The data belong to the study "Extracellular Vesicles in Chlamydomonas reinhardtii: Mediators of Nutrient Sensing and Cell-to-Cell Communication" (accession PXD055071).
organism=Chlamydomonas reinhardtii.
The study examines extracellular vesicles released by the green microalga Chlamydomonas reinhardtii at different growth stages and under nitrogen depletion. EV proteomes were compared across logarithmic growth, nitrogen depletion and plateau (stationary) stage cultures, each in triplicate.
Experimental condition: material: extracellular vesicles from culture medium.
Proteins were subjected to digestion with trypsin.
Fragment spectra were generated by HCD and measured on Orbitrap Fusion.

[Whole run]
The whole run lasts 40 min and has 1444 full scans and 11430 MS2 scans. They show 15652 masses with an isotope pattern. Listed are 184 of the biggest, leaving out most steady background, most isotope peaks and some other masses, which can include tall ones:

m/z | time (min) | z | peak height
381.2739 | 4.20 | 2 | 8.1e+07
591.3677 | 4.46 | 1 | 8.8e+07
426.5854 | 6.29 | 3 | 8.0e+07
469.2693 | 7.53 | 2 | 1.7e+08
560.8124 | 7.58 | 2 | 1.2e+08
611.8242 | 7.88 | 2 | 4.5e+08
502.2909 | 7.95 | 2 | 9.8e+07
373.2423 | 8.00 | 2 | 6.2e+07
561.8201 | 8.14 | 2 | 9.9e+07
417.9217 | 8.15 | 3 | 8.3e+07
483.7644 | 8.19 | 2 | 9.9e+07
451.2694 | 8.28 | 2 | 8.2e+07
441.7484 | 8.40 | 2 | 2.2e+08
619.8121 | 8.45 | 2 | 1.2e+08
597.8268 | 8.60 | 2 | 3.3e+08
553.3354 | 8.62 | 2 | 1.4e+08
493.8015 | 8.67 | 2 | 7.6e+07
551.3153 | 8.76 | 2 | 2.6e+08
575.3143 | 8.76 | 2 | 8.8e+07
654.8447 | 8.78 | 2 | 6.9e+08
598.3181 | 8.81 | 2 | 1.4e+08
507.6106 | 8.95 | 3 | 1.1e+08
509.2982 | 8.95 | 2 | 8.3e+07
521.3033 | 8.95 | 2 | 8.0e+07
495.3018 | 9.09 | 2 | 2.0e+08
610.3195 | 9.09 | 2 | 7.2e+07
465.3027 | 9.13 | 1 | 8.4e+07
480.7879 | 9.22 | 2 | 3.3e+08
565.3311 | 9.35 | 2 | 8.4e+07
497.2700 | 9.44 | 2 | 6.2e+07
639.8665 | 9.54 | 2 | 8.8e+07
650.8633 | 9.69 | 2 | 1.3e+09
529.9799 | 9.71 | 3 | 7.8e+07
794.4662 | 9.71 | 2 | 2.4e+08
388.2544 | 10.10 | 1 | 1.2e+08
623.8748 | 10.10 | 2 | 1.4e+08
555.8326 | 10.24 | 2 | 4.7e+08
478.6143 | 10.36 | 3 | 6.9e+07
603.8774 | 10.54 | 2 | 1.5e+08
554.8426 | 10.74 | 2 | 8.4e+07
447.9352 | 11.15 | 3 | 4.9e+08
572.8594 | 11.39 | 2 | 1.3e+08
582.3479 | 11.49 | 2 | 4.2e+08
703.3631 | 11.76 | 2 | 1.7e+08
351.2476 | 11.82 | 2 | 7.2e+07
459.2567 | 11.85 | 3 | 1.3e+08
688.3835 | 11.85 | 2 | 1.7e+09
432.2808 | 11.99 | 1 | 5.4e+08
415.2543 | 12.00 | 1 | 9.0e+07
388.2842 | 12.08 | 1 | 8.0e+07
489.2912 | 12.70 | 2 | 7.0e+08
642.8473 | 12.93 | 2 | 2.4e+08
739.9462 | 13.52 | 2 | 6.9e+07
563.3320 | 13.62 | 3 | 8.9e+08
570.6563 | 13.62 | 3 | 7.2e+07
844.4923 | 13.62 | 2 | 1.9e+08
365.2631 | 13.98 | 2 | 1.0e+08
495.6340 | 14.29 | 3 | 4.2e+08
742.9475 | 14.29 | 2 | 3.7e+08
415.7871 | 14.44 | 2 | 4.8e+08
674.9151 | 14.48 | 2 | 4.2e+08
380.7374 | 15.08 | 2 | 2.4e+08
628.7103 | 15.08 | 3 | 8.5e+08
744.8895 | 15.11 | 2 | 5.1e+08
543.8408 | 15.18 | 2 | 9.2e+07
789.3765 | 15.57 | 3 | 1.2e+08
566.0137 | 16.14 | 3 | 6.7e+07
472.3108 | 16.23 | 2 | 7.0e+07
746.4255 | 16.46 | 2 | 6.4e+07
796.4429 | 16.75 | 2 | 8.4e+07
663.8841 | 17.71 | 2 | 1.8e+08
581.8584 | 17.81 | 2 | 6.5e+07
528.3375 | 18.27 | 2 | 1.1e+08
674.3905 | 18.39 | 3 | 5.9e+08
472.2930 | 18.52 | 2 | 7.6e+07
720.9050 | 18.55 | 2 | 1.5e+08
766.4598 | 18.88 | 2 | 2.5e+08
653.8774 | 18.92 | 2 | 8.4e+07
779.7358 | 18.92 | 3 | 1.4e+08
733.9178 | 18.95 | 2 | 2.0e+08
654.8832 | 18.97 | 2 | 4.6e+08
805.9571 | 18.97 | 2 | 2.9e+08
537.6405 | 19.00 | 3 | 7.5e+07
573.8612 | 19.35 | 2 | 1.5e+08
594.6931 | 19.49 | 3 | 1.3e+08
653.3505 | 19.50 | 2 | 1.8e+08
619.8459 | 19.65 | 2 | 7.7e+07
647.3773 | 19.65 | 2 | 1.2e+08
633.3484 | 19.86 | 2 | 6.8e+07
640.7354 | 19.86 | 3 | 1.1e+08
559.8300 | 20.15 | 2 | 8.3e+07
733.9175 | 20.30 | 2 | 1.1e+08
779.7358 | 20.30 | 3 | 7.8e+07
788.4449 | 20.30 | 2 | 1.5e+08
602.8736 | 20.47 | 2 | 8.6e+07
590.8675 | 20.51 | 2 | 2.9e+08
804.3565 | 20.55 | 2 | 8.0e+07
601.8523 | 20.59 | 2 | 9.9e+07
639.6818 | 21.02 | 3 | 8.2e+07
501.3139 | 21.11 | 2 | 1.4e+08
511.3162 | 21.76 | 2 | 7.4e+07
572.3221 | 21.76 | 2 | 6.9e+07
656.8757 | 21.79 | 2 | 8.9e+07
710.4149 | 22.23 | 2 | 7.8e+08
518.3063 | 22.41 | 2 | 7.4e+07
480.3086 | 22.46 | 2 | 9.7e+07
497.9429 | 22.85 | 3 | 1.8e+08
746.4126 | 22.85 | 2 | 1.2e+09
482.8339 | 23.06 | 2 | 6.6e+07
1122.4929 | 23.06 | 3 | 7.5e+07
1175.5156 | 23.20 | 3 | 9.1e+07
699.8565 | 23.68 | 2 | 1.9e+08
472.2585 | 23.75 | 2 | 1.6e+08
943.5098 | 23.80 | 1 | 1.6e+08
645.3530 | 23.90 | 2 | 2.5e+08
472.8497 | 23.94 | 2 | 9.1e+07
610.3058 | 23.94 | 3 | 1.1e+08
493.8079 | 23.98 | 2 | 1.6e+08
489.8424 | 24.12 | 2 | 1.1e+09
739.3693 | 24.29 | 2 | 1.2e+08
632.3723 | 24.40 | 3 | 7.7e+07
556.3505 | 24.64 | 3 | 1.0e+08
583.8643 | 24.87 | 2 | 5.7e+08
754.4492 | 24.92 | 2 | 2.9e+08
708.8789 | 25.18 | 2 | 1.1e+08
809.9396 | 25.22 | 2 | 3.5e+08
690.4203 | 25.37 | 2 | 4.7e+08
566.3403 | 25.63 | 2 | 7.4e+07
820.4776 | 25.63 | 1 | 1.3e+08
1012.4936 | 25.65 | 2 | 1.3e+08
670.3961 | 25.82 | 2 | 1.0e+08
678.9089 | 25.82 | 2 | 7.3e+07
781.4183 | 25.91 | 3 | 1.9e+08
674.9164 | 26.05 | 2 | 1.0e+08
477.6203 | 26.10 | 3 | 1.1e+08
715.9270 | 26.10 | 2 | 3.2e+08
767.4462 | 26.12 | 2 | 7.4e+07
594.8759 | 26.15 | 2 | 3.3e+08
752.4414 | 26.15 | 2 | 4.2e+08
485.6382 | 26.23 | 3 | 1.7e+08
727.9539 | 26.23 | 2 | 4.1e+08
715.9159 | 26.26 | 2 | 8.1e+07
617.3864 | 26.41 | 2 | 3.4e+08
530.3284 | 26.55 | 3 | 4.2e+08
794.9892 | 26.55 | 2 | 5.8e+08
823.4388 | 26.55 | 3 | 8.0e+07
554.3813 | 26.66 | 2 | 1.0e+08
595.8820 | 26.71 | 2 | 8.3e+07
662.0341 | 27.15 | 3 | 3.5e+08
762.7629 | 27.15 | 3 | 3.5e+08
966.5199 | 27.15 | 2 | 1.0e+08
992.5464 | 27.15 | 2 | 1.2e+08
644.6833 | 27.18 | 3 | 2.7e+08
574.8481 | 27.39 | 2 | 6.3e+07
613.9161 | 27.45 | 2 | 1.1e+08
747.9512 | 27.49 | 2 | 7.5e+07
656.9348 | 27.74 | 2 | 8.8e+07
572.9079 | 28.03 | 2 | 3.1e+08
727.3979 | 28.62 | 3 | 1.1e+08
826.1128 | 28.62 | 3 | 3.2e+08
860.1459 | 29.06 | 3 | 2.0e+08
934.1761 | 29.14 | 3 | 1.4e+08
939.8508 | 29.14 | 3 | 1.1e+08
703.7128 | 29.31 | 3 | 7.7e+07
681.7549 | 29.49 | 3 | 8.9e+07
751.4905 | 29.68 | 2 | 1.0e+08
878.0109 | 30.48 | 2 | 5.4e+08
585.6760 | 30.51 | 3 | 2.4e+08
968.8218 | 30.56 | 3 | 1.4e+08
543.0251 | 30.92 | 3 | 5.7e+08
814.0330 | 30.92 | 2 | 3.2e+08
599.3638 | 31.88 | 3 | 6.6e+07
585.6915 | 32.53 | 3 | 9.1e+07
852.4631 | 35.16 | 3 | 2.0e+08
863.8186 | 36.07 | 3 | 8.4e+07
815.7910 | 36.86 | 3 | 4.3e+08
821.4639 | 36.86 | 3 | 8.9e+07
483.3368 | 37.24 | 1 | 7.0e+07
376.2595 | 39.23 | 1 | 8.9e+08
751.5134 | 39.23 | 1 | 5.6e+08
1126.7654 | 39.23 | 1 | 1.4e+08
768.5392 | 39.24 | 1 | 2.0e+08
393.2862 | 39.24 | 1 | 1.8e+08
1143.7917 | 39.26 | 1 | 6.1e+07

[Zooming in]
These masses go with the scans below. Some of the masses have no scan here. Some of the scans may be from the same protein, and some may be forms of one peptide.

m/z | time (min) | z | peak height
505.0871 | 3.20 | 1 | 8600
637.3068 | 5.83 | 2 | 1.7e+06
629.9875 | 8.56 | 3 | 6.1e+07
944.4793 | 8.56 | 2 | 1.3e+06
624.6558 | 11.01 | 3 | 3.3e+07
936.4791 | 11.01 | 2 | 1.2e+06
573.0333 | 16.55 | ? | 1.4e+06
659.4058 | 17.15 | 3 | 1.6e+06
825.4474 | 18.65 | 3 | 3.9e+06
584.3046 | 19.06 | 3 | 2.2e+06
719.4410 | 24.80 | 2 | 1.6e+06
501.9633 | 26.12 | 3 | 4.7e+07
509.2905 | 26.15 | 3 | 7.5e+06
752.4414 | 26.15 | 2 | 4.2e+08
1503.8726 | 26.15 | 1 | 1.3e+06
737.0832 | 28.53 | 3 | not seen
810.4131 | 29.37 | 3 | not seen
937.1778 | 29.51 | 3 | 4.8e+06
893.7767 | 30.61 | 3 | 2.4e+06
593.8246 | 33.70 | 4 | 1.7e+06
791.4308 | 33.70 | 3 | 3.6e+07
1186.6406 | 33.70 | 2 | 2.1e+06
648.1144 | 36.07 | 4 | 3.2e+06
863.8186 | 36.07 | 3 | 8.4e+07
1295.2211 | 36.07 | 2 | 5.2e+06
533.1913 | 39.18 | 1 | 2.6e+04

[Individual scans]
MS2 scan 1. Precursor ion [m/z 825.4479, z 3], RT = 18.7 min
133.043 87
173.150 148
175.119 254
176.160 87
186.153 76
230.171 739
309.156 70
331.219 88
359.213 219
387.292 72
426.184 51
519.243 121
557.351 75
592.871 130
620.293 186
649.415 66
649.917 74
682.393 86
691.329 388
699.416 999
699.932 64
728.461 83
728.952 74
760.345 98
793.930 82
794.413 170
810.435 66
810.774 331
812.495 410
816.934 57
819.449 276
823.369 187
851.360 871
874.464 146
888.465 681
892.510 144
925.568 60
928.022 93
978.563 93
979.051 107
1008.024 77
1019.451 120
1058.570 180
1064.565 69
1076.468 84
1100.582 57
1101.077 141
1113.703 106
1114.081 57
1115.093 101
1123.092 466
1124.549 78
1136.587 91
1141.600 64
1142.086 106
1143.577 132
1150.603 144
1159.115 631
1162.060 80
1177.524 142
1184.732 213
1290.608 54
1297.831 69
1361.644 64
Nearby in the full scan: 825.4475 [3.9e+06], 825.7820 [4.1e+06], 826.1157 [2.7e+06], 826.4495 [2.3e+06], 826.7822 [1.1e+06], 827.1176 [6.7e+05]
Suggested sequence: no peptide assigned

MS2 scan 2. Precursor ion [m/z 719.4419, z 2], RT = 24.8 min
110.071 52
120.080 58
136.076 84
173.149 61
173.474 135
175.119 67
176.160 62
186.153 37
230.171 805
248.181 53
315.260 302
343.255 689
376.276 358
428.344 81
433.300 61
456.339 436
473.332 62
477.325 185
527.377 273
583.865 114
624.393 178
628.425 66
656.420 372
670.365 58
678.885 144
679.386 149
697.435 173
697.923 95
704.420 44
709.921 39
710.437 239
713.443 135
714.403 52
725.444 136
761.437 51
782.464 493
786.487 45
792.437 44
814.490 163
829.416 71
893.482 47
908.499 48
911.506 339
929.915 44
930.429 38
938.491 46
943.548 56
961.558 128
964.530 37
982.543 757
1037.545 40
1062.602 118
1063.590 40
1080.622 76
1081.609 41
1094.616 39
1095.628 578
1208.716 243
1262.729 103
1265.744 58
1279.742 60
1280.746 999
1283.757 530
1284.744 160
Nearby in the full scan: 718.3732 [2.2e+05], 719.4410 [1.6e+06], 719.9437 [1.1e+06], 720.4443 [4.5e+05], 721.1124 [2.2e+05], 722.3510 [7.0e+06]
Suggested sequence: [+229.1629]-LIAEGTFTK[+229.1629] - very high
Peaks accounted for: 120.08 is imm F, 230.17 is tag ion, 315.26 is a(1), 343.26 is b(1), 376.28 is y(1), 428.34 is a(2), 456.34 is b(2), 477.33 is y(2), 527.38 is b(3), 624.39 is y(3), 628.43 is a(4), 656.42 is b(4), 710.44 is prec-H2O 2+, 713.44 is b(5), 725.44 is y(4), 782.46 is y(5), 814.49 is b(6), 911.51 is y(6), 943.55 is b(7)-H2O, 961.56 is b(7), 964.53 is y(7)-H2O, 982.54 is y(7), 1062.60 is b(8), 1095.63 is y(8)

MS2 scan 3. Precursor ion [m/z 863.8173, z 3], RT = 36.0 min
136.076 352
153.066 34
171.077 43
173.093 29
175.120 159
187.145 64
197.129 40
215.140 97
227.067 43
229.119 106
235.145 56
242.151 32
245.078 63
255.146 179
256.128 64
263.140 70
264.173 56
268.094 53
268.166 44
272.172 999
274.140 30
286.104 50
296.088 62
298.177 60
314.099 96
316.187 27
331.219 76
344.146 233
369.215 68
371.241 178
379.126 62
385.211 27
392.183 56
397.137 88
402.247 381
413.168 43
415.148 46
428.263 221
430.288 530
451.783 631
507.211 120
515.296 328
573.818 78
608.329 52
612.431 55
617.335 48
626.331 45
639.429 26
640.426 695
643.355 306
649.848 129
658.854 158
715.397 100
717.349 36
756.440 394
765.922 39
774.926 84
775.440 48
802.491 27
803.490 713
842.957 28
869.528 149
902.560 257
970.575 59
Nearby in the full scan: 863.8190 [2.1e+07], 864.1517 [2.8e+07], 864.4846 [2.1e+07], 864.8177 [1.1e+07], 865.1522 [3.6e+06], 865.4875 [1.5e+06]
Suggested sequence: [+229.1629]-TVPIYVEDSTLTATLLQSGVPR - very high
Peaks accounted for: 136.08 is imm Y, 173.09 is internal TA, 175.12 is y(1), 187.15 is internal TL-CO, 197.13 is internal VP, 215.14 is internal TL, 227.07 is internal ED-H2O, 229.12 is internal VE, 235.15 is internal YV-CO, 242.15 is internal LQ, 245.08 is internal ED, 255.15 is y(2)-NH3, 256.13 is internal TAT-H2O, 263.14 is internal YV, 272.17 is y(2), 274.14 is internal TAT, 298.18 is internal TLT-H2O, 316.19 is internal TLT, 331.22 is b(1), 344.15 is internal VED, 371.24 is y(3), 392.18 is internal YVE, 428.26 is y(4), 430.29 is b(2), 507.21 is internal YVED, 515.30 is y(5), 612.43 is a(4), 626.33 is y(6)-NH3, 640.43 is b(4), 643.36 is y(6), 717.35 is internal PIYVED, 756.44 is y(7), 803.49 is b(5), 869.53 is y(8), 902.56 is b(6), 970.58 is y(9)

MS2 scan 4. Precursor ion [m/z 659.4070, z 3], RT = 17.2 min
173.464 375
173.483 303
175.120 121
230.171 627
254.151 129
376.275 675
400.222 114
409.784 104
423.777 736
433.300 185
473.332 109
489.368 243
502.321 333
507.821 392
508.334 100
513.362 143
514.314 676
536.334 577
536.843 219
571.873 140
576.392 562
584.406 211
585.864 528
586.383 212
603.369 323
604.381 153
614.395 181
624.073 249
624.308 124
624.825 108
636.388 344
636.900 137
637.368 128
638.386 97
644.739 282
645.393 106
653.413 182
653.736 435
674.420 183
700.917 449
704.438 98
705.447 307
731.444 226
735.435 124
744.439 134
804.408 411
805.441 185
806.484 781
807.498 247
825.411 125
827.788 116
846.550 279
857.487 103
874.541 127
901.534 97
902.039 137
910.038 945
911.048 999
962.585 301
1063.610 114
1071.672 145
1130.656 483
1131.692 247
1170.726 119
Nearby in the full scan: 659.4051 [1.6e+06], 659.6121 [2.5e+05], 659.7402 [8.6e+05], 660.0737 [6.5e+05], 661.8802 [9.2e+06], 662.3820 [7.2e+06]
Suggested sequence: [+229.1629]-SK[+229.1629]ATPAGVTESIK[+229.1629] - very high
Peaks accounted for: 230.17 is tag ion, 376.28 is y(1), 423.78 is b(4) 2+, 489.37 is y(2), 507.82 is b(6) 2+, 536.33 is b(7) 2+, 576.39 is y(3), 585.86 is b(8) 2+, 636.39 is b(9) 2+, 653.41 is prec-H2O 3+, 653.74 is prec-NH3 3+, 700.92 is b(10) 2+, 705.45 is y(4), 735.44 is b(11)-H2O 2+, 744.44 is b(11) 2+, 806.48 is y(5), 846.55 is b(4), 962.59 is y(7), 1071.67 is b(7), 1130.66 is y(9), 1170.73 is b(8)

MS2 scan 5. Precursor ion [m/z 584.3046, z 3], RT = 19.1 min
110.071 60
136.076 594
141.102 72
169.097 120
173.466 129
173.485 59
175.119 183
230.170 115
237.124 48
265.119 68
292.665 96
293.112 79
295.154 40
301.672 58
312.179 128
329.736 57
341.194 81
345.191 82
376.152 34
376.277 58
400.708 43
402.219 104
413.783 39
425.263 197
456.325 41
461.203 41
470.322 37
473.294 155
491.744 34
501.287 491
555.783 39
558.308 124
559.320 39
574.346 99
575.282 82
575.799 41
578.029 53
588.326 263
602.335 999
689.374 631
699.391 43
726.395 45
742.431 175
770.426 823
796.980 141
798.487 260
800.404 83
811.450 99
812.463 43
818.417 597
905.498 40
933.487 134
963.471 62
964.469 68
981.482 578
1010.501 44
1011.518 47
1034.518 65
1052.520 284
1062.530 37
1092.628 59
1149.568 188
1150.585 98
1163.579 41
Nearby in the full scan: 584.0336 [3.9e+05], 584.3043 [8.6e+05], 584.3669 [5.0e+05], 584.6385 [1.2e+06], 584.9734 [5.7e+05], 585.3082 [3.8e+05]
Suggested sequence: [+229.1629]-DGVTPAYETYLHR - very high
Peaks accounted for: 110.07 is imm H, 136.08 is imm Y, 141.10 is internal PA-CO, 169.10 is internal PA, 175.12 is y(1), 230.17 is tag ion, 237.12 is internal TY-CO, 265.12 is internal TY, 293.11 is internal YE, 295.15 is y(2)-NH3, 312.18 is y(2), 400.71 is y(6)-H2O 2+, 402.22 is b(2), 425.26 is y(3), 461.20 is internal PAYE, 473.29 is a(3), 501.29 is b(3), 588.33 is y(4), 602.34 is b(4), 689.37 is y(5), 699.39 is b(5), 742.43 is a(6), 770.43 is b(6), 800.40 is y(6)-H2O, 818.42 is y(6), 905.50 is a(7), 933.49 is b(7), 963.47 is y(7)-H2O, 964.47 is y(7)-H2O 13C, 981.48 is y(7), 1052.52 is y(8), 1062.53 is b(8), 1149.57 is y(9), 1163.58 is b(9)

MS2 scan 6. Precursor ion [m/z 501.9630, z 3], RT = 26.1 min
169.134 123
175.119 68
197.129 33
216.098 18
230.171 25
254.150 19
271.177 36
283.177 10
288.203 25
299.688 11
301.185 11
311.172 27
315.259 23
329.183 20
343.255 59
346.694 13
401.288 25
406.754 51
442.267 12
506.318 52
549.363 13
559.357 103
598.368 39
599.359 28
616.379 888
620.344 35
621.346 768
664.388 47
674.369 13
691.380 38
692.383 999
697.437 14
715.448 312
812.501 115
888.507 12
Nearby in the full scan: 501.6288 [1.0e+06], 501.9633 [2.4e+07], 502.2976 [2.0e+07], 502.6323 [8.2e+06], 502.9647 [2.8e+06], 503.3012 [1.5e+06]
Suggested sequence: [+229.1629]-IYDAPVGGTLLR - very high
Peaks accounted for: 169.13 is internal PV-CO, 175.12 is y(1), 197.13 is internal PV, 216.10 is internal GGT, 230.17 is tag ion, 254.15 is internal PVG, 271.18 is y(2)-NH3, 288.20 is y(2), 299.69 is y(6)-H2O 2+, 311.17 is internal PVGG, 315.26 is a(1), 329.18 is internal GGTL, 343.26 is b(1), 401.29 is y(3), 406.75 is y(8) 2+, 506.32 is b(2), 559.36 is y(5), 598.37 is y(6)-H2O, 616.38 is y(6), 621.35 is b(3), 664.39 is a(4), 674.37 is b(4)-H2O, 692.38 is b(4), 697.44 is y(7)-H2O, 715.45 is y(7), 812.50 is y(8), 888.51 is b(6)

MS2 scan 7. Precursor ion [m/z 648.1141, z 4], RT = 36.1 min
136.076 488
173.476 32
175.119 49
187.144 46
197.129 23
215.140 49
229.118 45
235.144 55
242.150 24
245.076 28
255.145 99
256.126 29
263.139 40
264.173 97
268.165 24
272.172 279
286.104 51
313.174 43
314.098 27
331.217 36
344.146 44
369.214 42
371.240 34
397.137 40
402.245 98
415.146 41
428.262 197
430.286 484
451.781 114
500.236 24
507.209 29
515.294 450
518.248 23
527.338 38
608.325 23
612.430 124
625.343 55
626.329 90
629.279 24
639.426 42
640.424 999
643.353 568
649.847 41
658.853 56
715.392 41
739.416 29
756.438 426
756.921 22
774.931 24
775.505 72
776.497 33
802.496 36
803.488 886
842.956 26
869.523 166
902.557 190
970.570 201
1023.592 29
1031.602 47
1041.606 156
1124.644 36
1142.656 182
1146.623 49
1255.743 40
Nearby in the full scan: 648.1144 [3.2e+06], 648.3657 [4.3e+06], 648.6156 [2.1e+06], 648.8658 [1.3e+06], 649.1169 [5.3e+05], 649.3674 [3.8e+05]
Same neutral mass as scan 3, at another charge and at about the same time. Recurring here: scan 3's y(2), y(3), y(4), y(5), y(6), y(7), y(8) and y(9).
Suggested sequence: [+229.1629]-TVPIYVEDSTLTATLLQSGVPR - very high
Peaks accounted for: 136.08 is imm Y, 175.12 is y(1), 187.14 is internal TL-CO, 197.13 is internal VP, 215.14 is internal TL, 229.12 is internal VE, 235.14 is internal YV-CO, 242.15 is internal LQ, 245.08 is internal ED, 255.15 is y(2)-NH3, 263.14 is internal YV, 272.17 is y(2), 313.17 is y(6)-H2O 2+, 331.22 is b(1), 344.15 is internal VED, 371.24 is y(3), 428.26 is y(4), 430.29 is b(2), 507.21 is internal YVED, 515.29 is y(5), 527.34 is b(3), 612.43 is a(4), 625.34 is y(6)-H2O, 626.33 is y(6)-NH3, 640.42 is b(4), 643.35 is y(6), 739.42 is y(7)-NH3, 756.44 is y(7), 803.49 is b(5), 869.52 is y(8), 902.56 is b(6), 970.57 is y(9), 1023.59 is y(10)-H2O, 1031.60 is b(7), 1041.61 is y(10), 1124.64 is y(11)-H2O, 1142.66 is y(11), 1146.62 is b(8), 1255.74 is y(12)

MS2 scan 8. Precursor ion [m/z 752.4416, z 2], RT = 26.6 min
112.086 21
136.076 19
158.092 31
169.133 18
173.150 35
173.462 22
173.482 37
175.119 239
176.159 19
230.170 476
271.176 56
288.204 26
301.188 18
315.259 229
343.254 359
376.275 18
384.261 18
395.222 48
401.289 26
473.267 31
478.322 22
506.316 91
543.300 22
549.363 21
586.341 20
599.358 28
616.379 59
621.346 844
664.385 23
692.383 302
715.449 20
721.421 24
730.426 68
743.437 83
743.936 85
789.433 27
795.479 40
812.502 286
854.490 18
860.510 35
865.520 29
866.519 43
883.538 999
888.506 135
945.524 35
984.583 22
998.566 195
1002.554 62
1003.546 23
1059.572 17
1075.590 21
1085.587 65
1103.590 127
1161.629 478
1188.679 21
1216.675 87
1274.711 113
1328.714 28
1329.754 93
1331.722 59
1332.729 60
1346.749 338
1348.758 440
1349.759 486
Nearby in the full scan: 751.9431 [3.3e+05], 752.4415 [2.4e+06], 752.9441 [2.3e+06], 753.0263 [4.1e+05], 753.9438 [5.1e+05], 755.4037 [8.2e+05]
The same neutral mass as scan 6, at another charge. The peaks in common include that scan's b(4), b(6), y(1), y(2), y(3), y(6), y(7) and y(8).
Suggested sequence: [+229.1629]-IYDAPVGGTLLR - very high
Peaks accounted for: 112.09 is imm R-NH3, 136.08 is imm Y, 158.09 is y(1)-NH3, 175.12 is y(1), 230.17 is tag ion, 271.18 is y(2)-NH3, 288.20 is y(2), 315.26 is a(1), 343.25 is b(1), 384.26 is y(3)-NH3, 401.29 is y(3), 478.32 is a(2), 506.32 is b(2), 599.36 is y(6)-NH3, 616.38 is y(6), 621.35 is b(3), 664.39 is a(4), 692.38 is b(4), 715.45 is y(7), 743.44 is prec-H2O 2+, 743.94 is prec-NH3 2+, 789.43 is b(5), 795.48 is y(8)-NH3, 812.50 is y(8), 860.51 is a(6), 865.52 is y(9)-H2O, 866.52 is y(9)-NH3, 883.54 is y(9), 888.51 is b(6), 945.52 is b(7), 998.57 is y(10), 1002.55 is b(8), 1085.59 is b(9)-H2O, 1103.59 is b(9), 1161.63 is y(11), 1188.68 is a(10), 1216.68 is b(10), 1329.75 is b(11)

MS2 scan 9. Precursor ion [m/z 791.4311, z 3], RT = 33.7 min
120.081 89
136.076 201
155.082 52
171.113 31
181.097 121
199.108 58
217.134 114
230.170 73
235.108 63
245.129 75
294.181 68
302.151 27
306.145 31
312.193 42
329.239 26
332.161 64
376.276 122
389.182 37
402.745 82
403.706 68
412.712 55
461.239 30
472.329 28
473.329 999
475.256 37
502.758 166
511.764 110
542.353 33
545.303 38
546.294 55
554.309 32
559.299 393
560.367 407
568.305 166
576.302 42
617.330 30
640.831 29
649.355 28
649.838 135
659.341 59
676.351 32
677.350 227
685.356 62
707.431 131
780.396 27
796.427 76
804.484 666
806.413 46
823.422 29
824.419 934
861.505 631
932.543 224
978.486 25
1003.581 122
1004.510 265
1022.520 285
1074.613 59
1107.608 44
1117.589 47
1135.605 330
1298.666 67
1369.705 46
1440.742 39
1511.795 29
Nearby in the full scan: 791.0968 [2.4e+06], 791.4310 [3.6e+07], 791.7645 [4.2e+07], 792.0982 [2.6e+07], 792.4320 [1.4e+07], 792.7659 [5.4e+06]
Suggested sequence: [+229.1629]-VSC[+57.0215]TFPTLYAAAGPFSPK[+229.1629] - very high
Peaks accounted for: 120.08 is imm F, 136.08 is imm Y, 155.08 is internal GP, 171.11 is internal PT-CO, 181.10 is internal PT-H2O, 199.11 is internal PT, 217.13 is internal FP-CO, 230.17 is tag ion, 235.11 is internal YA, 245.13 is internal FP, 294.18 is internal PTL-H2O, 302.15 is internal GPF, 306.15 is internal YAA, 312.19 is internal PTL, 329.24 is b(1), 332.16 is internal PFS, 376.28 is y(1), 389.18 is internal GPFS, 402.75 is y(5) 2+, 473.33 is y(2), 475.26 is internal PTLY, 542.35 is y(3)-H2O, 546.29 is internal PTLYA, 560.37 is y(3), 576.30 is b(3), 617.33 is internal PTLYAA, 649.36 is a(4), 659.34 is b(4)-H2O, 677.35 is b(4), 707.43 is y(4), 796.43 is a(5), 804.48 is y(5), 806.41 is b(5)-H2O, 824.42 is b(5), 861.51 is y(6), 932.54 is y(7), 1003.58 is y(8), 1004.51 is b(7)-H2O, 1022.52 is b(7), 1074.61 is y(9), 1107.61 is a(8), 1117.59 is b(8)-H2O, 1135.61 is b(8), 1298.67 is b(9), 1369.71 is b(10), 1440.74 is b(11)

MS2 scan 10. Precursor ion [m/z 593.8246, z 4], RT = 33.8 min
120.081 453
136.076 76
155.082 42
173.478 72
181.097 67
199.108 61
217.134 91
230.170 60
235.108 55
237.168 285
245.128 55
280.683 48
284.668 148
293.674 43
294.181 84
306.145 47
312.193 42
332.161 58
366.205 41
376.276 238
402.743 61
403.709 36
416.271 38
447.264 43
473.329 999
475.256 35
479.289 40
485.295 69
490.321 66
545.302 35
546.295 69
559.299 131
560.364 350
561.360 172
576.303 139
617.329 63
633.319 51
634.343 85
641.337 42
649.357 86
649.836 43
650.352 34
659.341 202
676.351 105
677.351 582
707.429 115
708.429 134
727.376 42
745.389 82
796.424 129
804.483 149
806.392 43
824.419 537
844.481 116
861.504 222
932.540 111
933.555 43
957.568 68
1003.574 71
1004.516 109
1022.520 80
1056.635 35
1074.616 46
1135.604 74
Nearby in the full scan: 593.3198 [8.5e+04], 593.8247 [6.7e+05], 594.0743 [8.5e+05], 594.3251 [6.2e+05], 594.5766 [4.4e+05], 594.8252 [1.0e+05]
The same neutral mass as scan 9, in a different charge state and at about the same time. Shared peaks include that scan's y(3), y(4), y(5), y(5) 2+, y(6), y(7), y(8) and y(9).
Suggested sequence: [+229.1629]-VSC[+57.0215]TFPTLYAAAGPFSPK[+229.1629] - very high
Peaks accounted for: 120.08 is imm F, 136.08 is imm Y, 155.08 is internal GP, 181.10 is internal PT-H2O, 199.11 is internal PT, 217.13 is internal FP-CO, 230.17 is tag ion, 235.11 is internal YA, 237.17 is y(2) 2+, 245.13 is internal FP, 280.68 is y(3) 2+, 294.18 is internal PTL-H2O, 306.15 is internal YAA, 312.19 is internal PTL, 332.16 is internal PFS, 376.28 is y(1), 402.74 is y(5) 2+, 416.27 is b(2), 473.33 is y(2), 475.26 is internal PTLY, 546.30 is internal PTLYA, 560.36 is y(3), 576.30 is b(3), 617.33 is internal PTLYAA, 649.36 is a(4), 659.34 is b(4)-H2O, 677.35 is b(4), 707.43 is y(4), 796.42 is a(5), 804.48 is y(5), 824.42 is b(5), 844.48 is y(6)-NH3, 861.50 is y(6), 932.54 is y(7), 1003.57 is y(8), 1004.52 is b(7)-H2O, 1022.52 is b(7), 1074.62 is y(9), 1135.60 is b(8)

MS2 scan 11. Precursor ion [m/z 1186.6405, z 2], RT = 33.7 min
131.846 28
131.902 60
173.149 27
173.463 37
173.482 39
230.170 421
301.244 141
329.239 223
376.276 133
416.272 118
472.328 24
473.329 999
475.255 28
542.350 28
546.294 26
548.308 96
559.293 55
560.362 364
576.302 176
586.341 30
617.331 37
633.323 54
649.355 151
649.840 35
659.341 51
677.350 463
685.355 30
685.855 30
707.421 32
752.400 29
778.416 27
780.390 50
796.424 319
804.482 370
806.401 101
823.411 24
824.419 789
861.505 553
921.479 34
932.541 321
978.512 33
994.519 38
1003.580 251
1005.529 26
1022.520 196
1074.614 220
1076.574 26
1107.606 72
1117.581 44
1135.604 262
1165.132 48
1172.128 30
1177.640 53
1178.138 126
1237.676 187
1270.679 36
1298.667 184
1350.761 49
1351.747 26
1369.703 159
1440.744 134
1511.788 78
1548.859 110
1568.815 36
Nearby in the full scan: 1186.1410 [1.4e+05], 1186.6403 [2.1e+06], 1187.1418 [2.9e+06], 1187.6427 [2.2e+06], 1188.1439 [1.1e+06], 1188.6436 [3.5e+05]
The same neutral mass as scan 10, at another charge and at about the same time. The peaks in common include scan 10's y(1), y(2), y(3), y(5), y(6), y(7), y(8) and y(9).
Suggested sequence: [+229.1629]-VSC[+57.0215]TFPTLYAAAGPFSPK[+229.1629] - very high
Peaks accounted for: 230.17 is tag ion, 301.24 is a(1), 329.24 is b(1), 376.28 is y(1), 416.27 is b(2), 473.33 is y(2), 475.26 is internal PTLY, 542.35 is y(3)-H2O, 546.29 is internal PTLYA, 548.31 is a(3), 560.36 is y(3), 576.30 is b(3), 617.33 is internal PTLYAA, 649.36 is a(4), 659.34 is b(4)-H2O, 677.35 is b(4), 796.42 is a(5), 804.48 is y(5), 806.40 is b(5)-H2O, 824.42 is b(5), 861.51 is y(6), 921.48 is b(6), 932.54 is y(7), 994.52 is a(7), 1003.58 is y(8), 1022.52 is b(7), 1074.61 is y(9), 1107.61 is a(8), 1135.60 is b(8), 1177.64 is prec-H2O 2+, 1178.14 is prec-NH3 2+, 1237.68 is y(10), 1270.68 is a(9), 1298.67 is b(9), 1350.76 is y(11), 1369.70 is b(10), 1440.74 is b(11), 1511.79 is b(12), 1548.86 is y(13)

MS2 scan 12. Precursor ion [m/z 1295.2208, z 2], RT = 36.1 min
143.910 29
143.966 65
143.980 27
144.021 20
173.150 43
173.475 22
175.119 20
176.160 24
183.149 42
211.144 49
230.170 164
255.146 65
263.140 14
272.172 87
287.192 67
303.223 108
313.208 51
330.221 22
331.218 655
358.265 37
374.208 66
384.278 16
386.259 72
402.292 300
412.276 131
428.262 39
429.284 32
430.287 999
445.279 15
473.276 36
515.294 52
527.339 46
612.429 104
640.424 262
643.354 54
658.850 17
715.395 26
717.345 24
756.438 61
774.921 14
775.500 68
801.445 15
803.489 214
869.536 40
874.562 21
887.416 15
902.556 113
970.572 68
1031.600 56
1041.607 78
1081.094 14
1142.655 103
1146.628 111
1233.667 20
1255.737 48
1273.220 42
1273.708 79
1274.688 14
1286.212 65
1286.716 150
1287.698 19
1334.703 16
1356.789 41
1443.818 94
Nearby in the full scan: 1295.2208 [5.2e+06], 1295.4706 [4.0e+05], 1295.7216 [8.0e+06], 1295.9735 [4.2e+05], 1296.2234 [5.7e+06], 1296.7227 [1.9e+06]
Same neutral mass as scan 7, at another charge and at about the same time. The peaks in common include scan 7's y(4), y(5), y(6), y(7), y(9), y(10), y(11) and y(12).
Suggested sequence: [+229.1629]-TVPIYVEDSTLTATLLQSGVPR - very high
Peaks accounted for: 175.12 is y(1), 183.15 is internal PI-CO, 211.14 is internal PI, 230.17 is tag ion, 255.15 is y(2)-NH3, 263.14 is internal YV, 272.17 is y(2), 303.22 is a(1), 331.22 is b(1), 374.21 is internal PIY, 402.29 is a(2), 412.28 is b(2)-H2O, 428.26 is y(4), 430.29 is b(2), 473.28 is internal VPIY, 515.29 is y(5), 527.34 is b(3), 612.43 is a(4), 640.42 is b(4), 643.35 is y(6), 717.35 is internal PIYVED, 756.44 is y(7), 803.49 is b(5), 874.56 is a(6), 902.56 is b(6), 970.57 is y(9), 1031.60 is b(7), 1041.61 is y(10), 1142.66 is y(11), 1146.63 is b(8), 1233.67 is b(9), 1255.74 is y(12), 1286.21 is prec-H2O 2+, 1286.72 is prec-NH3 2+, 1334.70 is b(10), 1356.79 is y(13), 1443.82 is y(14)

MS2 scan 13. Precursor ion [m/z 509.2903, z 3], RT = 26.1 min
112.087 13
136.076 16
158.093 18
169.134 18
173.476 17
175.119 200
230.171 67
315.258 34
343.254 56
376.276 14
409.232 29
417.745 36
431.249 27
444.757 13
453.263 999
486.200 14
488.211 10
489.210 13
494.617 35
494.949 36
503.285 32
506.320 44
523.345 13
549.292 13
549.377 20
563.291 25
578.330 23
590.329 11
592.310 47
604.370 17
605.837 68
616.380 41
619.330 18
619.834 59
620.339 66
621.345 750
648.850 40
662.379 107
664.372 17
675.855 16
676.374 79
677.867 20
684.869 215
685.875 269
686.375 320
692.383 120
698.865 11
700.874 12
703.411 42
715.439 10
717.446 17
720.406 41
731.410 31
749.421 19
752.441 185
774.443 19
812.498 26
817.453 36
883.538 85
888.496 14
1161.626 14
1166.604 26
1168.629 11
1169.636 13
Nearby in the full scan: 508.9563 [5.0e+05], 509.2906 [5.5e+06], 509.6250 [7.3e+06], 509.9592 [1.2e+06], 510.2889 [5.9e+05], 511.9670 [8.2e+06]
Suggested sequence: not identified

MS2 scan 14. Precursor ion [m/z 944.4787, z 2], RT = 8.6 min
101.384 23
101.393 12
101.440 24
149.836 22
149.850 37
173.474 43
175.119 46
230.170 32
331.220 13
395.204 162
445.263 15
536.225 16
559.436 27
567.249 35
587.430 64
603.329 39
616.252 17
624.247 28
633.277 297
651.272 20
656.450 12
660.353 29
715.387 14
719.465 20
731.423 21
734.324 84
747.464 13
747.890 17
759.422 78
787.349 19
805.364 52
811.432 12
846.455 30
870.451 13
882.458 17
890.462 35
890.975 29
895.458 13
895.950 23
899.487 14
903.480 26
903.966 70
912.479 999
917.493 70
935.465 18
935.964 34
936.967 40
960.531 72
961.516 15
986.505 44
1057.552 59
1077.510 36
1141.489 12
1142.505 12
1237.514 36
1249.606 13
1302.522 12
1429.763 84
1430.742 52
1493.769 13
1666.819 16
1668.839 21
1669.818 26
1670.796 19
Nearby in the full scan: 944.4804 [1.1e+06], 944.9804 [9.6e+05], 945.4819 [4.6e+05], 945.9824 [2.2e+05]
Suggested sequence: [+229.1629]-K[+229.1629]C[+57.0215]PGGTATM[+15.9949]DGYR - high
Peaks accounted for: 175.12 is y(1), 230.17 is tag ion, 395.20 is y(3), 559.44 is a(1), 587.43 is b(1), 651.27 is y(12) 2+, 719.47 is a(2), 747.46 is b(2), 912.48 is prec-CH4SO 2+, 935.47 is prec-H2O 2+, 935.96 is prec-NH3 2+, 1141.49 is y(11), 1429.76 is b(10)-CH4SO, 1493.77 is b(10)

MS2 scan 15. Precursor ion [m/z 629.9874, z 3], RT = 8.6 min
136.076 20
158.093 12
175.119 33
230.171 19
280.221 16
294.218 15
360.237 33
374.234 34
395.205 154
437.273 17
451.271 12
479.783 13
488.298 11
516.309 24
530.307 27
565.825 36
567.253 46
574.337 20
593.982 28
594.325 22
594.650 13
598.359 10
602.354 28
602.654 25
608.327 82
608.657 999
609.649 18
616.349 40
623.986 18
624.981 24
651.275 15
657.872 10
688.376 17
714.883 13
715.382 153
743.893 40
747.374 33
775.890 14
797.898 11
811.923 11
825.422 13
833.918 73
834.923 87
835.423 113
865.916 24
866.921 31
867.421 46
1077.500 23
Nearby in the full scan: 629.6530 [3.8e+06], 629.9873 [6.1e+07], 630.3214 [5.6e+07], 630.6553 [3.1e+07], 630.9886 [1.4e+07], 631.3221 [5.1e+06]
Suggested sequence: [+229.1629]-K[+229.1629]C[+57.0215]PGGTATM[+15.9949]DGYR - very high
Peaks accounted for: 136.08 is imm Y, 158.09 is y(1)-NH3, 175.12 is y(1), 230.17 is tag ion, 294.22 is b(1) 2+, 374.23 is b(2) 2+, 395.21 is y(3), 451.27 is b(4) 2+, 479.78 is b(5) 2+, 530.31 is b(6) 2+, 565.83 is b(7) 2+, 608.66 is prec-CH4SO 3+, 616.35 is b(8) 2+, 623.99 is prec-H2O 3+, 747.37 is b(10) 2+, 775.89 is b(11) 2+, 1077.50 is y(11)-CH4SO

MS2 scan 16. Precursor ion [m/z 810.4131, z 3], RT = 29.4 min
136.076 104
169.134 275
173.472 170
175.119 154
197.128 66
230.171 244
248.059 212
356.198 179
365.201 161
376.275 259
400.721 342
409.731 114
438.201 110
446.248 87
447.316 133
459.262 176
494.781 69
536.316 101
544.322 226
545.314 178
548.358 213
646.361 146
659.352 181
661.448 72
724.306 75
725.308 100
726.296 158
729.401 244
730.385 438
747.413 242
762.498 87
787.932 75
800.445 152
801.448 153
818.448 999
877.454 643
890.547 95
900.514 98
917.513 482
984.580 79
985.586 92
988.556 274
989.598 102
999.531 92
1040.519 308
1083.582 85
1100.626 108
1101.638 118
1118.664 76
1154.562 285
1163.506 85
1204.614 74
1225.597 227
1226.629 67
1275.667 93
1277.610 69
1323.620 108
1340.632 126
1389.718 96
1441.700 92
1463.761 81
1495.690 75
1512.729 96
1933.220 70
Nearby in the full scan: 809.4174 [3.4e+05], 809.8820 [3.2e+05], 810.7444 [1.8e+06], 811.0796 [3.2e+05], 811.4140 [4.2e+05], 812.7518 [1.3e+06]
Suggested sequence: [+229.1629]-TDVTTAVATDANYFADQQLR - very high
Peaks accounted for: 136.08 is imm Y, 175.12 is y(1), 230.17 is tag ion, 446.25 is b(2), 544.32 is y(4), 545.31 is b(3), 646.36 is b(4), 659.35 is y(5), 729.40 is b(5)-H2O, 730.39 is y(6), 747.41 is b(5), 800.45 is b(6)-H2O, 801.45 is b(6)-H2O 13C, 818.45 is b(6), 877.45 is y(7), 917.51 is b(7), 988.56 is b(8), 1040.52 is y(8), 1154.56 is y(9), 1204.61 is b(10), 1225.60 is y(10), 1275.67 is b(11), 1340.63 is y(11), 1389.72 is b(12), 1495.69 is y(13)-NH3, 1512.73 is y(13)

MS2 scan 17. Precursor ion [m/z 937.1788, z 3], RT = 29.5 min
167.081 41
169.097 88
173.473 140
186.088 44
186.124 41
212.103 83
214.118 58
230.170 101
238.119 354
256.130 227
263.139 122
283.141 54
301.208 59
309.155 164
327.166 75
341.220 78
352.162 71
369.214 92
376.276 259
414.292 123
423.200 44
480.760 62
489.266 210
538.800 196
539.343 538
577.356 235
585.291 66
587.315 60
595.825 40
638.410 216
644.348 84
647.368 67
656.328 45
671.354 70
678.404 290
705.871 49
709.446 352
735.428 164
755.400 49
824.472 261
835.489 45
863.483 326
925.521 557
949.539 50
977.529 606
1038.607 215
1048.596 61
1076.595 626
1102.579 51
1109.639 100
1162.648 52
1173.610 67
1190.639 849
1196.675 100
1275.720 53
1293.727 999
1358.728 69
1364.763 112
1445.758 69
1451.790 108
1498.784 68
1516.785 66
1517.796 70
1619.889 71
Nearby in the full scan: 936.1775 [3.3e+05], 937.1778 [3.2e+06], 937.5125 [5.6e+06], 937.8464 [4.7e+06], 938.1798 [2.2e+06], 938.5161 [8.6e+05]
Suggested sequence: [+229.1629]-ALYTGQNVNPASAPSAITDAVYK[+229.1629] - very high
Peaks accounted for: 169.10 is internal PA, 186.09 is internal GQ, 186.12 is internal NV-CO, 212.10 is internal NP, 214.12 is internal NV, 230.17 is tag ion, 238.12 is internal PAS-H2O, 256.13 is internal PAS, 263.14 is internal VY, 283.14 is internal NPA, 301.21 is b(1), 327.17 is internal PASA, 369.21 is internal PSAI, 376.28 is y(1), 414.29 is b(2), 539.34 is y(2), 577.36 is b(3), 585.29 is internal PSAITD, 638.41 is y(3), 647.37 is y(10) 2+, 678.40 is b(4), 709.45 is y(4), 735.43 is b(5), 824.47 is y(5), 835.49 is a(6), 863.48 is b(6), 925.52 is y(6), 977.53 is b(7), 1038.61 is y(7), 1048.60 is a(8), 1076.60 is b(8), 1109.64 is y(8), 1162.65 is a(9), 1173.61 is b(9)-NH3, 1190.64 is b(9), 1196.68 is y(9), 1275.72 is y(10)-H2O, 1293.73 is y(10), 1358.73 is b(11), 1364.76 is y(11), 1445.76 is b(12), 1451.79 is y(12), 1498.78 is b(13)-H2O, 1516.79 is b(13), 1517.80 is b(13) 13C, 1619.89 is y(14)

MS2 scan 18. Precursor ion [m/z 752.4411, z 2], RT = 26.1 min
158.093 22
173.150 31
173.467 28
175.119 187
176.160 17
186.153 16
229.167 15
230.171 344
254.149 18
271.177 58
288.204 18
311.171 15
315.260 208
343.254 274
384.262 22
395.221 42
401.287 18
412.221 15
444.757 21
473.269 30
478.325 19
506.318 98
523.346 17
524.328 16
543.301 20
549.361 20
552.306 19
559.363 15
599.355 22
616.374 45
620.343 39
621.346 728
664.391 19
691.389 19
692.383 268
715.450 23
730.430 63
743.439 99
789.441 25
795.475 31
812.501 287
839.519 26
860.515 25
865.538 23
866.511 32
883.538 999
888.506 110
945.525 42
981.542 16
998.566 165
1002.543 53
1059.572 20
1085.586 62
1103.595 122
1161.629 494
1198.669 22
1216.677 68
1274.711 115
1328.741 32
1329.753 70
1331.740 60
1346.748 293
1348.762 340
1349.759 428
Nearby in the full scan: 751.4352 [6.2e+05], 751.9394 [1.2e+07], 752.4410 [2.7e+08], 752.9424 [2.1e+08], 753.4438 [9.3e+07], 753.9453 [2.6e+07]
Same neutral mass as scan 6, at another charge and at about the same time. Recurring here: scan 6's b(6), y(1), y(2), y(3), y(5), y(6), y(7) and y(8).
Suggested sequence: [+229.1629]-IYDAPVGGTLLR - very high
Peaks accounted for: 158.09 is y(1)-NH3, 175.12 is y(1), 230.17 is tag ion, 254.15 is internal PVG, 271.18 is y(2)-NH3, 288.20 is y(2), 311.17 is internal PVGG, 315.26 is a(1), 343.25 is b(1), 384.26 is y(3)-NH3, 401.29 is y(3), 412.22 is internal PVGGT, 478.33 is a(2), 506.32 is b(2), 559.36 is y(5), 599.36 is y(6)-NH3, 616.37 is y(6), 621.35 is b(3), 664.39 is a(4), 692.38 is b(4), 715.45 is y(7), 743.44 is prec-H2O 2+, 789.44 is b(5), 795.48 is y(8)-NH3, 812.50 is y(8), 860.52 is a(6), 866.51 is y(9)-NH3, 883.54 is y(9), 888.51 is b(6), 945.53 is b(7), 981.54 is y(10)-NH3, 998.57 is y(10), 1002.54 is b(8), 1085.59 is b(9)-H2O, 1103.60 is b(9), 1161.63 is y(11), 1198.67 is b(10)-H2O, 1216.68 is b(10), 1329.75 is b(11)

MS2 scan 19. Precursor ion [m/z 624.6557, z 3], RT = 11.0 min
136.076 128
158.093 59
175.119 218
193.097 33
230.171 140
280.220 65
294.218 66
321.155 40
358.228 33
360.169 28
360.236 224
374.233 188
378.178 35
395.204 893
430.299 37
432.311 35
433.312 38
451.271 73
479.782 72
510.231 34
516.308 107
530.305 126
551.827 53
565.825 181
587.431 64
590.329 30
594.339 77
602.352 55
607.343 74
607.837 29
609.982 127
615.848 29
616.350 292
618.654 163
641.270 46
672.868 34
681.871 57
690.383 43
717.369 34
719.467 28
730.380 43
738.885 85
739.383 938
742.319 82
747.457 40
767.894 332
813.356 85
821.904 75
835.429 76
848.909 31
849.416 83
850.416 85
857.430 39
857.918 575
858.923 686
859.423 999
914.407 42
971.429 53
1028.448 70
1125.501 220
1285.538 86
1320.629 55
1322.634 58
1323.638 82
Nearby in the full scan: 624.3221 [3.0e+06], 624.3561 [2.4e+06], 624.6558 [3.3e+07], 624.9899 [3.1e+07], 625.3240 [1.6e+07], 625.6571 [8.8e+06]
Compared with scan 15, this peptide measures about 16.00 Da lighter. Recurring here: scan 15's b(2) 2+, b(4) 2+, b(5) 2+, b(6) 2+, b(7) 2+, b(8) 2+, y(1) and y(3). Shifted by that mass, divided by the ion's charge: that scan's b(10) 2+ to 739.38, b(11) 2+ to 767.89.
Suggested sequence: [+229.1629]-K[+229.1629]C[+57.0215]PGGTATMDGYR - very high
Peaks accounted for: 136.08 is imm Y, 158.09 is y(1)-NH3, 175.12 is y(1), 230.17 is tag ion, 294.22 is b(1) 2+, 321.16 is y(2)-NH3, 374.23 is b(2) 2+, 378.18 is y(3)-NH3, 395.20 is y(3), 451.27 is b(4) 2+, 479.78 is b(5) 2+, 510.23 is y(4), 530.31 is b(6) 2+, 565.83 is b(7) 2+, 587.43 is b(1), 607.34 is b(8)-H2O 2+, 607.84 is b(8)-NH3 2+, 616.35 is b(8) 2+, 618.65 is prec-H2O 3+, 641.27 is y(5), 672.87 is b(9)-H2O 2+, 681.87 is b(9) 2+, 719.47 is a(2), 730.38 is b(10)-H2O 2+, 739.38 is b(10) 2+, 742.32 is y(6), 747.46 is b(2), 767.89 is b(11) 2+, 813.36 is y(7), 849.42 is b(12) 2+, 914.41 is y(8), 971.43 is y(9), 1028.45 is y(10), 1125.50 is y(11), 1285.54 is y(12)

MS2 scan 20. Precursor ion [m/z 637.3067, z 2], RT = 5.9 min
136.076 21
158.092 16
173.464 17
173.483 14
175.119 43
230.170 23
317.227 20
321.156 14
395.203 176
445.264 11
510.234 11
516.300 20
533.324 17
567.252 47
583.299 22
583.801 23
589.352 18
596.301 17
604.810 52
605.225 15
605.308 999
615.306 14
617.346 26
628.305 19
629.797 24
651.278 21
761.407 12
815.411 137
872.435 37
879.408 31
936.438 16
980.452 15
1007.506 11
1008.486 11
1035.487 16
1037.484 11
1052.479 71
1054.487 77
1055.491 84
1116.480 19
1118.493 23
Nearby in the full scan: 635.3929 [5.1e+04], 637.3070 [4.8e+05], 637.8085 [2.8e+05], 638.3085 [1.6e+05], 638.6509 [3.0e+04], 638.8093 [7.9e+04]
Relative to scan 14, this peptide measures about 614.34 Da lighter. Recurring here: scan 14's y(1) and y(3). Moved by the same mass: that scan's b(10) to 879.41 (b(7) here).
Suggested sequence: [+229.1629]-GGTATM[+15.9949]DGYR - very high
Peaks accounted for: 136.08 is imm Y, 158.09 is y(1)-NH3, 175.12 is y(1), 230.17 is tag ion, 321.16 is y(2)-NH3, 395.20 is y(3), 445.26 is b(3), 510.23 is y(4), 516.30 is b(4), 589.35 is a(5), 605.31 is prec-CH4SO 2+, 617.35 is b(5), 628.31 is prec-H2O 2+, 815.41 is b(7)-CH4SO, 872.44 is b(8)-CH4SO, 879.41 is b(7), 936.44 is b(8)

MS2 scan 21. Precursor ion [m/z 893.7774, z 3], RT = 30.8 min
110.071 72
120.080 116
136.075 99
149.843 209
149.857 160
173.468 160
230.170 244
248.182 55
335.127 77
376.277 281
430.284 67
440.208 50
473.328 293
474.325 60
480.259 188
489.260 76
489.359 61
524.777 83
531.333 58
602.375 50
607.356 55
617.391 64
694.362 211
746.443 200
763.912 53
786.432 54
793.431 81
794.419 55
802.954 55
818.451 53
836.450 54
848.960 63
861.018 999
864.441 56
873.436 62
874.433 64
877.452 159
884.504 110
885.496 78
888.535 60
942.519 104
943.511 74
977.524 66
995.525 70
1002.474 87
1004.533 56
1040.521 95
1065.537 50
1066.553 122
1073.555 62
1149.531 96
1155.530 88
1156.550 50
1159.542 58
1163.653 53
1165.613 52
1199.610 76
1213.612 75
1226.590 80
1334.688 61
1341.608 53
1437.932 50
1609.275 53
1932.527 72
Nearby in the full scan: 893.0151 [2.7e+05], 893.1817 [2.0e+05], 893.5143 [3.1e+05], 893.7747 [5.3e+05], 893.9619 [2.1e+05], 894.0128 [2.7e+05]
Suggested sequence: [+229.1629]-TFTDVTTAVATDAN[+0.9840]YFADQQLR via the M+1 peak - high
Peaks accounted for: 120.08 is imm F, 136.08 is imm Y, 230.17 is tag ion, 694.36 is b(4), 793.43 is b(5), 877.45 is y(7), 977.52 is b(7)-H2O, 995.53 is b(7), 1040.52 is y(8), 1066.55 is b(8), 1155.53 is y(9), 1165.61 is b(9), 1226.59 is y(10), 1341.61 is y(11)

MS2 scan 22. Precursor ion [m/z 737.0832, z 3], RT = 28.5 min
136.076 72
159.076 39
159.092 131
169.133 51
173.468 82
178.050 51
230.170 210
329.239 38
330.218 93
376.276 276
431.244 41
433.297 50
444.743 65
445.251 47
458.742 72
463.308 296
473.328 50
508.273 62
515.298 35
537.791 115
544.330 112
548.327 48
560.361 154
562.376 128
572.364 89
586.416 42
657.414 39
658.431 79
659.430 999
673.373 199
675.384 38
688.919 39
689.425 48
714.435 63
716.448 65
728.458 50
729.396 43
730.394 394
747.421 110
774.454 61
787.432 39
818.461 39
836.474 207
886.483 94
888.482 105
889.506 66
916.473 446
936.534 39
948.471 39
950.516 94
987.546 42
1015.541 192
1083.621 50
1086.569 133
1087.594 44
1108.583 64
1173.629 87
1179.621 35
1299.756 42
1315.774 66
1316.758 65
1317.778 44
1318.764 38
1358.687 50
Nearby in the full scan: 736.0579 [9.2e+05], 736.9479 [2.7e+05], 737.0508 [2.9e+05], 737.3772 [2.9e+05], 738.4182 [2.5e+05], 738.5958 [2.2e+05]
Suggested sequence: [+229.1629]-TFTPAAANAVYVVDPSK[+229.1629] - very high
Peaks accounted for: 136.08 is imm Y, 230.17 is tag ion, 376.28 is y(1), 463.31 is y(2), 560.36 is y(3), 675.38 is y(4), 747.42 is b(5), 774.45 is y(5), 818.46 is b(6), 889.51 is b(7), 1173.63 is b(10)

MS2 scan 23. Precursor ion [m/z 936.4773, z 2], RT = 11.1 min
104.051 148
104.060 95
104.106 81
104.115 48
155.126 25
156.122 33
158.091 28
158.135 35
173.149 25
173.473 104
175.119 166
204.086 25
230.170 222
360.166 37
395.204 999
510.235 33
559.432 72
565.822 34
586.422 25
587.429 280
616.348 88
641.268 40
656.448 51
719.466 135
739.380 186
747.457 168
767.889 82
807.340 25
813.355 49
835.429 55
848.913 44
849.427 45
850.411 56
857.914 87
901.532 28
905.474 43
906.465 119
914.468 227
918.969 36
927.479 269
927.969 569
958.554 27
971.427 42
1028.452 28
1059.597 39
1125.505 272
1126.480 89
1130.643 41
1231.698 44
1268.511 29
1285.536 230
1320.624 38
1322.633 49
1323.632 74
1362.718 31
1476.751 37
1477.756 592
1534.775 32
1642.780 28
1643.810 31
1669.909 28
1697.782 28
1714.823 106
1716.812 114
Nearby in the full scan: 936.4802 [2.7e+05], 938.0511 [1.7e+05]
The same neutral mass as scan 19, at another charge and at about the same time. The peaks in common include scan 19's y(3), y(4), y(5), y(7), y(9), y(10), y(11) and y(12).
Suggested sequence: [+229.1629]-K[+229.1629]C[+57.0215]PGGTATMDGYR - very high
Peaks accounted for: 104.05 is imm M, 158.09 is y(1)-NH3, 175.12 is y(1), 230.17 is tag ion, 395.20 is y(3), 510.24 is y(4), 559.43 is a(1), 565.82 is b(7) 2+, 587.43 is b(1), 616.35 is b(8) 2+, 641.27 is y(5), 719.47 is a(2), 739.38 is b(10) 2+, 747.46 is b(2), 767.89 is b(11) 2+, 813.36 is y(7), 849.43 is b(12) 2+, 901.53 is b(4), 927.48 is prec-H2O 2+, 927.97 is prec-NH3 2+, 958.55 is b(5), 971.43 is y(9), 1028.45 is y(10), 1059.60 is b(6), 1125.51 is y(11), 1130.64 is b(7), 1231.70 is b(8), 1268.51 is y(12)-NH3, 1285.54 is y(12), 1362.72 is b(9), 1477.76 is b(10), 1534.78 is b(11)

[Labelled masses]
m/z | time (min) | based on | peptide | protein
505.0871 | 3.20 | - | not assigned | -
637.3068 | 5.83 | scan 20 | [+229.1629]-GGTATM[+15.9949]DGYR | Tyrosine-protein kinase ephrin type A/B receptor-like domain-containing protein (A8J9H7)
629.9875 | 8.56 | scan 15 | [+229.1629]-K[+229.1629]C[+57.0215]PGGTATM[+15.9949]DGYR | Tyrosine-protein kinase ephrin type A/B receptor-like domain-containing protein (A8J9H7)
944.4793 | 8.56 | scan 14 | [+229.1629]-K[+229.1629]C[+57.0215]PGGTATM[+15.9949]DGYR | Tyrosine-protein kinase ephrin type A/B receptor-like domain-containing protein (A8J9H7)
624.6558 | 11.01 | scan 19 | [+229.1629]-K[+229.1629]C[+57.0215]PGGTATMDGYR | Tyrosine-protein kinase ephrin type A/B receptor-like domain-containing protein (A8J9H7)
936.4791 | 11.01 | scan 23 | [+229.1629]-K[+229.1629]C[+57.0215]PGGTATMDGYR | Tyrosine-protein kinase ephrin type A/B receptor-like domain-containing protein (A8J9H7)
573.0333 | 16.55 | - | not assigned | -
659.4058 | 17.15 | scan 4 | [+229.1629]-SK[+229.1629]ATPAGVTESIK[+229.1629] | Tyrosine-protein kinase ephrin type A/B receptor-like domain-containing protein (A8J9H7)
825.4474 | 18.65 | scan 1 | not assigned | -
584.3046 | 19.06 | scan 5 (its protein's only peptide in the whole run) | [+229.1629]-DGVTPAYETYLHR | RNA helicase (A0A2K3DRJ8) (rests on one peptide)
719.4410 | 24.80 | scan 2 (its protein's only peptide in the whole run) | [+229.1629]-LIAEGTFTK[+229.1629] | 2-oxoglutarate dehydrogenase, mitochondrial (A0A2K3D581) (rests on one peptide)
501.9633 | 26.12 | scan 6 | [+229.1629]-IYDAPVGGTLLR | Tyrosine-protein kinase ephrin type A/B receptor-like domain-containing protein (A8J9H7)
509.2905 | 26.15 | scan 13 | not assigned | -
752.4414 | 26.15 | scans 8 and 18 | [+229.1629]-IYDAPVGGTLLR | Tyrosine-protein kinase ephrin type A/B receptor-like domain-containing protein (A8J9H7)
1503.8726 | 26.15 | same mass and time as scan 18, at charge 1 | [+229.1629]-IYDAPVGGTLLR | Tyrosine-protein kinase ephrin type A/B receptor-like domain-containing protein (A8J9H7)
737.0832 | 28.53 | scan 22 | [+229.1629]-TFTPAAANAVYVVDPSK[+229.1629] | Tyrosine-protein kinase ephrin type A/B receptor-like domain-containing protein (A8J9H7)
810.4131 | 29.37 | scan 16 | [+229.1629]-TDVTTAVATDANYFADQQLR | Tyrosine-protein kinase ephrin type A/B receptor-like domain-containing protein (A8J9H7)
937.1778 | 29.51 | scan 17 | [+229.1629]-ALYTGQNVNPASAPSAITDAVYK[+229.1629] | Tyrosine-protein kinase ephrin type A/B receptor-like domain-containing protein (A8J9H7)
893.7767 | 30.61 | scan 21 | [+229.1629]-TFTDVTTAVATDAN[+0.9840]YFADQQLR via the M+1 peak | Tyrosine-protein kinase ephrin type A/B receptor-like domain-containing protein (A8J9H7)
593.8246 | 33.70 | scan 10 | [+229.1629]-VSC[+57.0215]TFPTLYAAAGPFSPK[+229.1629] | Tyrosine-protein kinase ephrin type A/B receptor-like domain-containing protein (A8J9H7)
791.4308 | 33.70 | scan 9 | [+229.1629]-VSC[+57.0215]TFPTLYAAAGPFSPK[+229.1629] | Tyrosine-protein kinase ephrin type A/B receptor-like domain-containing protein (A8J9H7)
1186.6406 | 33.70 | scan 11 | [+229.1629]-VSC[+57.0215]TFPTLYAAAGPFSPK[+229.1629] | Tyrosine-protein kinase ephrin type A/B receptor-like domain-containing protein (A8J9H7)
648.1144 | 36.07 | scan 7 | [+229.1629]-TVPIYVEDSTLTATLLQSGVPR | Tyrosine-protein kinase ephrin type A/B receptor-like domain-containing protein (A8J9H7)
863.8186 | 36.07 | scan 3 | [+229.1629]-TVPIYVEDSTLTATLLQSGVPR | Tyrosine-protein kinase ephrin type A/B receptor-like domain-containing protein (A8J9H7)
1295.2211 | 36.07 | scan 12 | [+229.1629]-TVPIYVEDSTLTATLLQSGVPR | Tyrosine-protein kinase ephrin type A/B receptor-like domain-containing protein (A8J9H7)
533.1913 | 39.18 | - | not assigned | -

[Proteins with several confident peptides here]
- Scans 3, 4, 6, 7, 8, 9, 10, 11, 12, 14, 15, 16, 17, 18, 19, 20, 21, 22 and 23: 10 peptides of Tyrosine-protein kinase ephrin type A/B receptor-like domain-containing protein (CHLRE_16g650600v5, A8J9H7). These scans cover residues 146-167, 240-268, 521-533, 1053-1097, 1108-1125 and 1215-1227 of its 1987 residues.